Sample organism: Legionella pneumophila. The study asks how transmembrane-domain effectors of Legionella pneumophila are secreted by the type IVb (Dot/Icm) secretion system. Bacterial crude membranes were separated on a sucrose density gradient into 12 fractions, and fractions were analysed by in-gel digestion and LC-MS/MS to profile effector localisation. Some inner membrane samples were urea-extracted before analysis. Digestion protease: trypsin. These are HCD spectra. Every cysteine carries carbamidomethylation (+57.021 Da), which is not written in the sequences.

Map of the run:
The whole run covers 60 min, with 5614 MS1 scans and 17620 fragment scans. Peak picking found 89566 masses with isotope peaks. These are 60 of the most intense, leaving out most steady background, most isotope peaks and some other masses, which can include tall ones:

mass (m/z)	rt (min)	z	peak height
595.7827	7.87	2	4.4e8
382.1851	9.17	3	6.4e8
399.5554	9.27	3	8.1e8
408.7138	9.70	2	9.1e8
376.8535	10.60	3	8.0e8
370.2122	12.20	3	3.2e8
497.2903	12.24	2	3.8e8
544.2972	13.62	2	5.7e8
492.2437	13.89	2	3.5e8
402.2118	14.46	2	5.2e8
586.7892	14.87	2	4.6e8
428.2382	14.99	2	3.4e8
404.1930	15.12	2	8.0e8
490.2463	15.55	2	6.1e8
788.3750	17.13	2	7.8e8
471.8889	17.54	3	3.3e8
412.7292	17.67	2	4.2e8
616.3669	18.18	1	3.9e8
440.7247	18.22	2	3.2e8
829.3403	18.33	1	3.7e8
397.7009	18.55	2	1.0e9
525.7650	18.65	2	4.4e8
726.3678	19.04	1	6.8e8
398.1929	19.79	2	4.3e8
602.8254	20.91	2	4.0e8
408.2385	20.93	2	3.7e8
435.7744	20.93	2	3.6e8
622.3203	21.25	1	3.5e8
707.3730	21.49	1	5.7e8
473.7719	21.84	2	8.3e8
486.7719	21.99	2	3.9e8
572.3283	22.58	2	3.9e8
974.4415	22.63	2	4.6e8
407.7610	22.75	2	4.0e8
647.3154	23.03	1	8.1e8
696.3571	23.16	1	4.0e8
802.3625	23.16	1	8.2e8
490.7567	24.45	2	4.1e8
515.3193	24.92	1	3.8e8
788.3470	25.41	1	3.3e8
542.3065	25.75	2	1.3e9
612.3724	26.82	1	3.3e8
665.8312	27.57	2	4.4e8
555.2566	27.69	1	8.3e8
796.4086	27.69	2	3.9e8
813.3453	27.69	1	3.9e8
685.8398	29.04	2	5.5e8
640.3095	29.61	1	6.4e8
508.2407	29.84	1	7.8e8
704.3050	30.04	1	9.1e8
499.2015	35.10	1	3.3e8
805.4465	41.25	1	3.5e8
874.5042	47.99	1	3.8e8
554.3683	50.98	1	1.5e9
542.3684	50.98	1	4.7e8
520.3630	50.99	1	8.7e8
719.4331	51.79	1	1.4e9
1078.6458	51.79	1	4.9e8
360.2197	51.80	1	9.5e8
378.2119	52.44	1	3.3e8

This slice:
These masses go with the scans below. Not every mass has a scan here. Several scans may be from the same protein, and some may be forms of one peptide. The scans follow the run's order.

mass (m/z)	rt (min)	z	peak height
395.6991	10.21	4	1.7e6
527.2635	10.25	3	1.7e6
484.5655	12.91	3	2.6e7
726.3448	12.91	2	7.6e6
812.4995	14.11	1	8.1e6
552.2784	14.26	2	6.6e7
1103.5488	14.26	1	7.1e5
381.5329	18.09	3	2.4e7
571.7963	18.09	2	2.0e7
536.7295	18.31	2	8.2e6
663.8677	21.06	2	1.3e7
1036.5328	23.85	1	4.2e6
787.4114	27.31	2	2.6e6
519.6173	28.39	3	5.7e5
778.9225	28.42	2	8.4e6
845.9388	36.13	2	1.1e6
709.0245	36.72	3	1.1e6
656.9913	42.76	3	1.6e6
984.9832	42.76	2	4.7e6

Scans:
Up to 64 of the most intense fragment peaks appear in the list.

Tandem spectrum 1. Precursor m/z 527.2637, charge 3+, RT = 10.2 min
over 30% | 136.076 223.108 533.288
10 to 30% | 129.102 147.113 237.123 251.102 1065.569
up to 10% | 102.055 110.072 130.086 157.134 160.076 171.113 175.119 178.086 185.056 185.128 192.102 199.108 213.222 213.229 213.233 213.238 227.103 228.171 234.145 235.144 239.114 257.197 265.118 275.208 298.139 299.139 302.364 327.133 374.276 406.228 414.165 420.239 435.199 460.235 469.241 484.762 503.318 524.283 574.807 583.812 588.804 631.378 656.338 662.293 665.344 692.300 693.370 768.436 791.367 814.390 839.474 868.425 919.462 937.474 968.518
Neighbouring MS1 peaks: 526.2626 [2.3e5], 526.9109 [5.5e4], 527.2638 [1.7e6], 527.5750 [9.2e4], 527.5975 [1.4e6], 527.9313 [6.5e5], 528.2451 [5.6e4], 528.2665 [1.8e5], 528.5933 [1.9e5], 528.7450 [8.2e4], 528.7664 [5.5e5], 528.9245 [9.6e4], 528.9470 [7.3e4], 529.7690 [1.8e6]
Peptide call: SYYTPEAHQEVKK (0.99)
Marked peaks: E immonium at 102.055, H immonium at 110.072, y1-H2O at 129.102, y1-NH3 at 130.086, Y immonium at 136.076, y1 at 147.113, int. TP-CO at 171.113, int. TP at 199.108, a2 at 223.108, int. PE at 227.103, int. VK at 228.171, int. YT-CO at 237.123, b2 at 251.102, y2-H2O at 257.197, int. YT at 265.118, y2 at 275.208, int. PEA at 298.139, int. YY-CO at 299.139, int. YY at 327.133, y3 at 374.276, b3 at 414.165, y7++ at 420.239, int. PEAH at 435.199, y8++ at 484.762, y4 at 503.318, y9-H2O++ at 524.283, y9++ at 533.288, y10-H2O++ at 574.807, y10++ at 583.812, y5 at 631.378, y11-H2O++ at 656.338, y11++ at 665.344, int. PEAHQE at 692.300, y6 at 768.436, y7 at 839.474, y8 at 968.518, y9 at 1065.569

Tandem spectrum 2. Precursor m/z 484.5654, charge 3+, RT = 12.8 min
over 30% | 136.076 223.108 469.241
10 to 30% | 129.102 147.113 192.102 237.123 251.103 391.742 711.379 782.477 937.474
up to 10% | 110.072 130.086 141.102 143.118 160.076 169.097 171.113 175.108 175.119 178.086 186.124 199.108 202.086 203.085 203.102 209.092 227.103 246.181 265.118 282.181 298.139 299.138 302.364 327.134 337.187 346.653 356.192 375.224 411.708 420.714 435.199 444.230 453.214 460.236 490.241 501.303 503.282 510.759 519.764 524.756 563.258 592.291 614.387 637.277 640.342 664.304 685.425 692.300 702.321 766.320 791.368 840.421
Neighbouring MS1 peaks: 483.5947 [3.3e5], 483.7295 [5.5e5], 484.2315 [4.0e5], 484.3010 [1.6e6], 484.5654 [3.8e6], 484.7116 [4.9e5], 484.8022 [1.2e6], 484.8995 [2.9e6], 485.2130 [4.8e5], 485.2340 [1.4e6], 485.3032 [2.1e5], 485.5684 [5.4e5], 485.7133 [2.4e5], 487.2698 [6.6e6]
Compared with scan 1, the neutral mass is about 128.09 Da lighter. The peaks in common include that scan's b2 and y1. Shifted by that mass: that scan's y3 to 246.181 (y2 here), y4 to 375.224 (y3 here), y5 to 503.282 (y4 here), y6 to 640.342 (y5 here), y7 to 711.379 (y6 here).
Peptide call: SYYTPEAHQEVK (0.99)
Marked peaks: H immonium at 110.072, y1-H2O at 129.102, y1-NH3 at 130.086, Y immonium at 136.076, y1 at 147.113, int. TP-CO at 171.113, int. TP at 199.108, int. PE-H2O at 209.092, a2 at 223.108, int. PE at 227.103, int. YT-CO at 237.123, y2 at 246.181, b2 at 251.103, int. YT at 265.118, int. PEA at 298.139, int. YY-CO at 299.138, int. YY at 327.134, y6++ at 356.192, y3 at 375.224, y7-H2O++ at 411.708, y7++ at 420.714, int. PEAH at 435.199, y8-H2O++ at 460.236, y8++ at 469.241, y4 at 503.282, y9-H2O++ at 510.759, y9++ at 519.764, int. PEAHQ at 563.258, y10-H2O++ at 592.291, y5 at 640.342, int. PEAHQE at 692.300, y6 at 711.379, y7 at 840.421, y8 at 937.474

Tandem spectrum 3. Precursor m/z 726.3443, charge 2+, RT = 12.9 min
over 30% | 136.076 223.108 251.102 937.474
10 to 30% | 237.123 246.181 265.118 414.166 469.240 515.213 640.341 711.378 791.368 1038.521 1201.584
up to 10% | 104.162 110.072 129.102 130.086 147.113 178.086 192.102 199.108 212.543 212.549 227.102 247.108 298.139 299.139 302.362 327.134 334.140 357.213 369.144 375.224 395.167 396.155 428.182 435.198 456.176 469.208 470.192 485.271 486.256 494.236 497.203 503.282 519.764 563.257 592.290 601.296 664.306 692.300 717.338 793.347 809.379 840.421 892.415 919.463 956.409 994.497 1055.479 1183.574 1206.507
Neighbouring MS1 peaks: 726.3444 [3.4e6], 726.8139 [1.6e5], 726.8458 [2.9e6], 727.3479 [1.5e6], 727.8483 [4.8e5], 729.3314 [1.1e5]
The same neutral mass as scan 2, in a different charge state and at about the same time. The peaks in common include that scan's y3, y4, y5, y6, y7, y8, y8++ and y9++.
Peptide call: SYYTPEAHQEVK (0.99)
Marked peaks: H immonium at 110.072, y1-H2O at 129.102, y1-NH3 at 130.086, Y immonium at 136.076, y1 at 147.113, int. TP at 199.108, a2 at 223.108, int. PE at 227.102, int. YT-CO at 237.123, y2 at 246.181, int. YT-H2O at 247.108, b2 at 251.102, int. YT at 265.118, int. PEA at 298.139, int. YY-CO at 299.139, int. YY at 327.134, y3-H2O at 357.213, y3 at 375.224, int. HQE at 395.167, b3-H2O at 396.155, b3 at 414.166, int. YYT at 428.182, int. PEAH at 435.198, y8++ at 469.240, y4-H2O at 485.271, y4-NH3 at 486.256, int. HQEV at 494.236, b4-H2O at 497.203, y4 at 503.282, b4 at 515.213, y9++ at 519.764, int. PEAHQ at 563.257, y10-H2O++ at 592.290, y10++ at 601.296, y5 at 640.341, int. PEAHQE at 692.300, y6 at 711.378, parent-H2O++ at 717.338, y7 at 840.421, y8-H2O at 919.463, y8 at 937.474, y9 at 1038.521, y10-H2O at 1183.574, y10 at 1201.584, b10 at 1206.507

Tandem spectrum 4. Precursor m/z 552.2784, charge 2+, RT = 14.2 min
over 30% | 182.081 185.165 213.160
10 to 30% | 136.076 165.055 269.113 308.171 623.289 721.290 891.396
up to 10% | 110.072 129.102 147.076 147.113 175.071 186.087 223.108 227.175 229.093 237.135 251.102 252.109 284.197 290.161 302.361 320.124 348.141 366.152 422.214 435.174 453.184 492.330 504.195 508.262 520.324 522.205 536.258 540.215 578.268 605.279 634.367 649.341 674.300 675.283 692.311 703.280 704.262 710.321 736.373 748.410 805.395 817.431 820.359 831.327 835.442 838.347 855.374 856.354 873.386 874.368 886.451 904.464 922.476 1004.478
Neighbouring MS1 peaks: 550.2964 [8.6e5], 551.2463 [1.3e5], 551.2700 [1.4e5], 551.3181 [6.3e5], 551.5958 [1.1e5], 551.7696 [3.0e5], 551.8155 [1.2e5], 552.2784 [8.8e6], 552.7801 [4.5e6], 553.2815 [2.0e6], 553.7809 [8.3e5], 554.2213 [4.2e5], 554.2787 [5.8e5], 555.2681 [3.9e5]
Peptide call: VIAVHNNSSY (0.99)
Marked peaks: H immonium at 110.072, Y immonium at 136.076, int. SS-CO at 147.076, int. SS at 175.071, y1 at 182.081, a2 at 185.165, b2 at 213.160, int. NN at 229.093, int. VH at 237.135, y2-H2O at 251.102, int. HN at 252.109, y2 at 269.113, b3 at 284.197, int. AVH at 308.171, int. HNN at 366.152, int. AVHN at 422.214, int. HNNS at 453.184, a5 at 492.330, b5 at 520.324, b6 at 634.367, y6-H2O at 703.280, y6-NH3 at 704.262, y6 at 721.290, b7 at 748.410, b8-H2O at 817.431, y7 at 820.359, b8 at 835.442, y8-H2O at 873.386, y8-NH3 at 874.368, y8 at 891.396, b9-H2O at 904.464, b9 at 922.476, y9 at 1004.478

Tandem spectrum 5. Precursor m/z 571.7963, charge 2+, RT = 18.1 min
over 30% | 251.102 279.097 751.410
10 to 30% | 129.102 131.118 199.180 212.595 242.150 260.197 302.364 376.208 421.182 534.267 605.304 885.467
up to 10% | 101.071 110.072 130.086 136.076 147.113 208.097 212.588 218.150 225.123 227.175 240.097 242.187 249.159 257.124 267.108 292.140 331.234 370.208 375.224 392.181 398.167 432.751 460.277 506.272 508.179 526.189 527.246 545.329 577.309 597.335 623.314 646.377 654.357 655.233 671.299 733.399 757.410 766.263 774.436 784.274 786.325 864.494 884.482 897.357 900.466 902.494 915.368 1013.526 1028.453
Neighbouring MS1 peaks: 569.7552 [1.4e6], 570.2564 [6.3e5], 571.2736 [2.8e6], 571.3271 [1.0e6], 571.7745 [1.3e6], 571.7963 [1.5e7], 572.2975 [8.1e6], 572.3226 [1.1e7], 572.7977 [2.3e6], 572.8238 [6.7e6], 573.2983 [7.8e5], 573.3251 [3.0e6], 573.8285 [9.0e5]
Peptide call: DYLPGHELAK (0.99)
Marked peaks: H immonium at 110.072, y1-H2O at 129.102, y1-NH3 at 130.086, Y immonium at 136.076, y1 at 147.113, y2 at 218.150, a2 at 251.102, int. HE at 267.108, b2 at 279.097, int. PGH at 292.140, y3 at 331.234, y7++ at 376.208, b3 at 392.181, int. PGHE at 421.182, y8++ at 432.751, y4 at 460.277, int. PGHEL at 534.267, y5 at 597.335, int. PGHELA at 605.304, y6 at 654.357, y7-H2O at 733.399, y7 at 751.410, y8 at 864.494

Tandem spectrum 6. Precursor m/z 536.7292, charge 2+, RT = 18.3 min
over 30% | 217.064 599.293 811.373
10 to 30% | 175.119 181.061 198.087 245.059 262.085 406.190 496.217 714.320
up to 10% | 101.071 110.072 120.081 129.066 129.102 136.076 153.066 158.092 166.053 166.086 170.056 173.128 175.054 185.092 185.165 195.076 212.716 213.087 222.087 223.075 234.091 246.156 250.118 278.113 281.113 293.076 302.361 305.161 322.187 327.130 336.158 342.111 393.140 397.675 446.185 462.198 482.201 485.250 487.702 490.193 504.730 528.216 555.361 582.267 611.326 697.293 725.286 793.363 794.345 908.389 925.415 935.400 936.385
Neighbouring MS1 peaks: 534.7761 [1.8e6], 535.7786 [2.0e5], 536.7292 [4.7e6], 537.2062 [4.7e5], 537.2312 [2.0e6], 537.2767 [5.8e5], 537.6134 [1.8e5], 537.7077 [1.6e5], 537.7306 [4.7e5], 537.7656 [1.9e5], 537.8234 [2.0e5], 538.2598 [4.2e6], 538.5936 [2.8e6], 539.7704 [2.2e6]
Peptide call: M[Oxidation]NPDNYFR (0.99)
Marked peaks: F immonium at 120.081, Y immonium at 136.076, y1-NH3 at 158.092, y1 at 175.119, int. PD-CO at 185.092, b2-CH4SO at 198.087, int. PD at 213.087, a2 at 234.091, b2-NH3 at 245.059, int. NY-CO at 250.118, b2 at 262.085, int. NY at 278.113, y2-NH3 at 305.161, y2 at 322.187, int. NPD at 327.130, b3-NH3 at 342.111, int. DNY at 393.140, y6-NH3++ at 397.675, y6++ at 406.190, y3 at 485.250, int. PDNY at 490.193, parent-CH4SO++ at 504.730, parent-NH3++ at 528.216, y4-NH3 at 582.267, y4 at 599.293, y5-NH3 at 697.293, y5 at 714.320, y6-H2O at 793.363, y6-NH3 at 794.345, y6 at 811.373, y7-NH3 at 908.389, y7 at 925.415

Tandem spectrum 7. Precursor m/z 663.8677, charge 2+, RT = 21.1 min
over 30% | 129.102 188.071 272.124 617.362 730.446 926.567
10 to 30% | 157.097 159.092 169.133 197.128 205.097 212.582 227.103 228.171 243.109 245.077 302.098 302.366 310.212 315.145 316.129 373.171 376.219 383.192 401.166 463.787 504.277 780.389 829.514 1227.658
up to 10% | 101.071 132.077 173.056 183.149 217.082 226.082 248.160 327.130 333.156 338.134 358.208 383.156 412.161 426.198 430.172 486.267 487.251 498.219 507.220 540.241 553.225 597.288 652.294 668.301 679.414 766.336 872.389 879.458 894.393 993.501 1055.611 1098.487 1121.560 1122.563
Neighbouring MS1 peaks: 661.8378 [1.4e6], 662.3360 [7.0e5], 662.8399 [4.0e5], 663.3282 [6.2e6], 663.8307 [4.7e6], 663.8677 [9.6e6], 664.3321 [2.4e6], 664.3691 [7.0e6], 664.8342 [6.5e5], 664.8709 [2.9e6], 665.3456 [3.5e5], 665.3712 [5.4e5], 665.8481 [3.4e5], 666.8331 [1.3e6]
Peptide call: VGDEPVIIQQTK (0.99)
Marked peaks: Q immonium at 101.071, a2 at 129.102, b2 at 157.097, int. PV-CO at 169.133, int. GD at 173.056, int. PV at 197.128, int. DE-CO at 217.082, int. EP at 227.103, int. DE at 245.077, y2 at 248.160, b3 at 272.124, int. GDE at 302.098, int. PVI at 310.212, y3-H2O at 358.208, a4 at 373.171, y3 at 376.219, b4-H2O at 383.156, b4 at 401.166, y8++ at 463.787, y4-H2O at 486.267, y4-NH3 at 487.251, b5 at 498.219, y4 at 504.277, b6 at 597.288, y5 at 617.362, int. PVIIQQ at 679.414, y6 at 730.446, y7 at 829.514, y8 at 926.567, y9 at 1055.611, y11 at 1227.658

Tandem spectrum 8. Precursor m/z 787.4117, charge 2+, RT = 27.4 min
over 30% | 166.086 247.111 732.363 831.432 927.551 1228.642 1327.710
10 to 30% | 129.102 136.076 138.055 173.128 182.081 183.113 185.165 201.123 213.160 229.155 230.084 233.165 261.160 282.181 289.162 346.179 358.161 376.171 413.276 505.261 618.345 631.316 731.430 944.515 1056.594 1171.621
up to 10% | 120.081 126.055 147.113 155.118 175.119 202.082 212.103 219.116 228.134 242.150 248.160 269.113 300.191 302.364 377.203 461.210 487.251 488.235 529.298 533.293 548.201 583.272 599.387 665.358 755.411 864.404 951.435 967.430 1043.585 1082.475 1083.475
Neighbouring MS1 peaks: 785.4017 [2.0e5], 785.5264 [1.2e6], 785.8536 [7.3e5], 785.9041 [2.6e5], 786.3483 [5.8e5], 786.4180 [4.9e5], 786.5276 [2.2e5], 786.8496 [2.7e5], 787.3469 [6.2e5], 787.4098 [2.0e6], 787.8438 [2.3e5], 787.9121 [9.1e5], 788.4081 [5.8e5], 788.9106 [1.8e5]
Peptide call: VM[Oxidation]VGDEPVIIQQ[Deamidated]TK (0.98)
Marked peaks: y1-H2O at 129.102, y1 at 147.113, b2-CH4SO at 183.113, a2 at 219.116, b2 at 247.111, y2 at 248.160, b3-CH4SO at 282.181, b3 at 346.179, y3 at 377.203, y4-H2O at 487.251, y4-NH3 at 488.235, y4 at 505.261, b6-CH4SO at 583.272, y5 at 618.345, y6 at 731.430, parent-CH4SO++ at 755.411, y8 at 927.551, y9 at 1056.594, y10 at 1171.621, y11 at 1228.642, y12 at 1327.710

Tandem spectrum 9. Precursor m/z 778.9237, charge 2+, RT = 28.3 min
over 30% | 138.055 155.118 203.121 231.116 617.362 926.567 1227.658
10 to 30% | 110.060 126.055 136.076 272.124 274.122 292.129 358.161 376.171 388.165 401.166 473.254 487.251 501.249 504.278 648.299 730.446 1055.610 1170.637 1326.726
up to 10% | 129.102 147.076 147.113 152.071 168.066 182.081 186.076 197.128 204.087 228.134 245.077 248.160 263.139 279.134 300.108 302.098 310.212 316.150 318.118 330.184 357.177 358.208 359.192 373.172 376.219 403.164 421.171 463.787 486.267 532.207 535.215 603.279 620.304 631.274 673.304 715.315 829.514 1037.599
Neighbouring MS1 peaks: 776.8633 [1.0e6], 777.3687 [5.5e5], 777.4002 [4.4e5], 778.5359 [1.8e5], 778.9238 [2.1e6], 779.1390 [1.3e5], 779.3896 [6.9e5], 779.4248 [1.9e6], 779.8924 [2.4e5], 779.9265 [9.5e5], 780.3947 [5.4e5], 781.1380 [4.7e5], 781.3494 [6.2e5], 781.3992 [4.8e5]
Against scan 7, the neutral mass is about 230.11 Da heavier. The peaks in common include that scan's y4, y5, y6, y7, y8, y8++, y9 and y11. Moved by the same mass: that scan's b4 to 631.274 (b6 here).
Peptide call: VMVGDEPVIIQQTK (0.99)
Marked peaks: y1-H2O at 129.102, y1 at 147.113, int. PV at 197.128, a2 at 203.121, b2 at 231.116, int. DE at 245.077, y2 at 248.160, int. VGD at 272.124, int. GDE at 302.098, int. PVI at 310.212, b3 at 330.184, y3-H2O at 358.208, y3-NH3 at 359.192, y3 at 376.219, int. VGDE at 401.166, int. MVGD at 403.164, y8++ at 463.787, y4-H2O at 486.267, y4-NH3 at 487.251, y4 at 504.278, a6 at 603.279, y5 at 617.362, b6 at 631.274, y6 at 730.446, y7 at 829.514, y8 at 926.567, y9-H2O at 1037.599, y9 at 1055.610, y10 at 1170.637, y11 at 1227.658, y12 at 1326.726

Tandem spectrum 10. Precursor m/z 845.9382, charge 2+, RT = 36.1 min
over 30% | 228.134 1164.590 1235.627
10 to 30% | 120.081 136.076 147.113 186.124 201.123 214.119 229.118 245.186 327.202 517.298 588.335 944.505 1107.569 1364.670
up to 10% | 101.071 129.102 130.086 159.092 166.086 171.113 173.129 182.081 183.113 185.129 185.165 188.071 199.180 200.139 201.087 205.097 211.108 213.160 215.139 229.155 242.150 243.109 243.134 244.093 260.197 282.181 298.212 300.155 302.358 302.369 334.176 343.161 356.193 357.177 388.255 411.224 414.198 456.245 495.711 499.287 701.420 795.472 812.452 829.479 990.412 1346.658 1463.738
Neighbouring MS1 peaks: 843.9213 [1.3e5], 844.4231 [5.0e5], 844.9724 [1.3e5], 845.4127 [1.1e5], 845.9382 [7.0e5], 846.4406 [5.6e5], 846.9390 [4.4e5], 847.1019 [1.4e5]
Peptide call: INVEAGYDQLAEQIK (0.99)
Marked peaks: Q immonium at 101.071, y1-H2O at 129.102, y1-NH3 at 130.086, Y immonium at 136.076, y1 at 147.113, int. LA at 185.129, int. NV-CO at 186.124, a2 at 200.139, int. EA at 201.087, int. VE-CO at 201.123, b2-NH3 at 211.108, int. NV at 214.119, b2 at 228.134, int. VE at 229.118, int. QL at 242.150, int. DQ at 244.093, y2 at 260.197, int. VEA at 300.155, b3 at 327.202, int. NVE at 343.161, int. DQL at 357.177, y3 at 388.255, int. NVEA at 414.198, b4 at 456.245, y4-H2O at 499.287, y4 at 517.298, y5 at 588.335, y6 at 701.420, y7-NH3 at 812.452, y7 at 829.479, y8 at 944.505, y9 at 1107.569, y10 at 1164.590, y11 at 1235.627, y12-H2O at 1346.658, y12 at 1364.670, y13 at 1463.738

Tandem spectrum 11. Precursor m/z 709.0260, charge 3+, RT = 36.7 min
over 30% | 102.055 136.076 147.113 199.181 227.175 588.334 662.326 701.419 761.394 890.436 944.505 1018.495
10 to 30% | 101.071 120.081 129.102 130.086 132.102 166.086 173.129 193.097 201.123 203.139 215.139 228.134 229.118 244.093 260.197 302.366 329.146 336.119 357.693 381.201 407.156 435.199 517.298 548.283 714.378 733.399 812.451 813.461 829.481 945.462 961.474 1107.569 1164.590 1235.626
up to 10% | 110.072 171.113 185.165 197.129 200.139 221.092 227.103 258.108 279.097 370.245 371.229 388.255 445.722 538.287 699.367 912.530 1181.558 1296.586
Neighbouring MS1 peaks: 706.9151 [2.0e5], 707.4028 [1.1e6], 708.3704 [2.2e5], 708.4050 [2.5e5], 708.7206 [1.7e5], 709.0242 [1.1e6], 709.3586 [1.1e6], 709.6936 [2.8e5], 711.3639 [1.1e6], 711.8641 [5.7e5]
Relative to scan 10, the neutral mass is about 434.19 Da heavier. The peaks in common include that scan's y4, y5, y6, y7, y8, y9, y10 and y11. Moved by the same mass: scan 10's b2 to 662.326 (b5 here), b3 to 761.394 (b6 here), b4 to 890.436 (b7 here).
Peptide call: RDYINVEAGYDQLAEQIK (0.99)
Marked peaks: Q immonium at 101.071, E immonium at 102.055, y1-H2O at 129.102, y1-NH3 at 130.086, Y immonium at 136.076, y1 at 147.113, int. GY-CO at 193.097, int. IN-CO at 200.139, int. VE-CO at 201.123, int. GY at 221.092, int. IN at 228.134, int. VE at 229.118, int. DQ at 244.093, int. EQ at 258.108, y2 at 260.197, int. DY at 279.097, int. AEQ at 329.146, int. GYD at 336.119, y3-H2O at 370.245, y3-NH3 at 371.229, b6++ at 381.201, y3 at 388.255, int. YDQ at 407.156, b3 at 435.199, b7++ at 445.722, y4 at 517.298, b4 at 548.283, y5 at 588.334, b5 at 662.326, y6 at 701.419, a6 at 733.399, b6 at 761.394, y7-NH3 at 812.451, y7 at 829.481, b7 at 890.436, y8 at 944.505, b8 at 961.474, b9 at 1018.495, y9 at 1107.569, y10 at 1164.590, b10 at 1181.558, y11 at 1235.626, b11 at 1296.586

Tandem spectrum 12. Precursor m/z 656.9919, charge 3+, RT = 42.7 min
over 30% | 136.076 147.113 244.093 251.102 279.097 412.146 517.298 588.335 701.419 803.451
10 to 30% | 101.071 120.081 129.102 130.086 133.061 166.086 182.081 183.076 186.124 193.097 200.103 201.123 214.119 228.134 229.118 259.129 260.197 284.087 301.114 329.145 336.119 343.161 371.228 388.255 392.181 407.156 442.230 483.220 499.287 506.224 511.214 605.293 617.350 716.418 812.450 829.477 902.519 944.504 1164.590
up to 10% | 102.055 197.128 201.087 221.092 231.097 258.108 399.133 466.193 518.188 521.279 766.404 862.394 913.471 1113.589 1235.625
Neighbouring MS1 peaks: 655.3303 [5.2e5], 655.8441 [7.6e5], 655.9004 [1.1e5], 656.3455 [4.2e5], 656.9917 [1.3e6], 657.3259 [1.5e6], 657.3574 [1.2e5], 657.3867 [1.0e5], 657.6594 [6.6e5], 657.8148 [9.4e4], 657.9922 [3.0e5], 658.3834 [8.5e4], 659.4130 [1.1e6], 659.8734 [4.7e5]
Against scan 11, the neutral mass is about 156.10 Da lighter. The peaks in common include that scan's y3, y4, y5, y6, y7, y8, y10 and y11. Shifted by that mass: scan 11's b3 to 279.097 (b2 here), b4 to 392.181 (b3 here), b5 to 506.224 (b4 here), b6 to 605.293 (b5 here), b9 to 862.394 (b8 here).
Peptide call: DYINVEAGYDQLAEQIK (0.99)
Marked peaks: Q immonium at 101.071, E immonium at 102.055, y1-H2O at 129.102, y1-NH3 at 130.086, Y immonium at 136.076, y1 at 147.113, int. EA-H2O at 183.076, int. NV-CO at 186.124, int. GY-CO at 193.097, int. EA at 201.087, int. VE-CO at 201.123, int. NV at 214.119, int. GY at 221.092, int. IN at 228.134, int. VE at 229.118, int. DQ at 244.093, a2 at 251.102, int. EQ at 258.108, y2 at 260.197, b2 at 279.097, int. AEQ at 329.145, int. GYD at 336.119, int. NVE at 343.161, y3-NH3 at 371.228, y3 at 388.255, b3 at 392.181, int. YDQ at 407.156, int. QLAE at 442.230, y4-H2O at 499.287, b4 at 506.224, y4 at 517.298, y5 at 588.335, b5 at 605.293, y6 at 701.419, y7-NH3 at 812.450, y7 at 829.477, b8 at 862.394, y8 at 944.504, y10 at 1164.590, y11 at 1235.625

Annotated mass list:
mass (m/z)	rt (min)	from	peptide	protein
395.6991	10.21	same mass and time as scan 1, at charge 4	SYYTPEAHQEVKK	Protein tyrosine phosphatase (Q5ZXB7)
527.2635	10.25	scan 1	SYYTPEAHQEVKK	Protein tyrosine phosphatase (Q5ZXB7)
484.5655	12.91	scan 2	SYYTPEAHQEVK	Protein tyrosine phosphatase (Q5ZXB7)
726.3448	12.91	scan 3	SYYTPEAHQEVK	Protein tyrosine phosphatase (Q5ZXB7)
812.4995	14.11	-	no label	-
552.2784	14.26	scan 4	VIAVHNNSSY	Protein tyrosine phosphatase (Q5ZXB7)
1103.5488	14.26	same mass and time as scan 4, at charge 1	VIAVHNNSSY	Protein tyrosine phosphatase (Q5ZXB7)
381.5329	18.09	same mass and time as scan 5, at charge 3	DYLPGHELAK	Protein tyrosine phosphatase (Q5ZXB7)
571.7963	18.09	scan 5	DYLPGHELAK	Protein tyrosine phosphatase (Q5ZXB7)
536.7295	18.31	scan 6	M[Oxidation]NPDNYFR	Protein tyrosine phosphatase (Q5ZXB7)
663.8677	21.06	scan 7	VGDEPVIIQQTK	Protein tyrosine phosphatase (Q5ZXB7)
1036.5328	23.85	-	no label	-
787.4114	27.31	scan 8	VM[Oxidation]VGDEPVIIQQ[Deamidated]TK	Protein tyrosine phosphatase (Q5ZXB7)
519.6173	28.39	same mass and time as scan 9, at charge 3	VMVGDEPVIIQQTK	Protein tyrosine phosphatase (Q5ZXB7)
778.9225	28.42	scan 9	VMVGDEPVIIQQTK	Protein tyrosine phosphatase (Q5ZXB7)
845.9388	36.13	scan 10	INVEAGYDQLAEQIK	Protein tyrosine phosphatase (Q5ZXB7)
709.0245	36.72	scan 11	RDYINVEAGYDQLAEQIK	Protein tyrosine phosphatase (Q5ZXB7)
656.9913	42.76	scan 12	DYINVEAGYDQLAEQIK	Protein tyrosine phosphatase (Q5ZXB7)
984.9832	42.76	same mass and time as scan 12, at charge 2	DYINVEAGYDQLAEQIK	Protein tyrosine phosphatase (Q5ZXB7)

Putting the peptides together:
- Scans 1, 2, 3, 4, 5, 6, 7, 8, 9, 10, 11 and 12: 10 peptides of Protein tyrosine phosphatase (lpg0815, Q5ZXB7). These scans cover residues 22-35, 107-119, 133-142, 146-155, 162-169 and 210-227 of its 232 residues.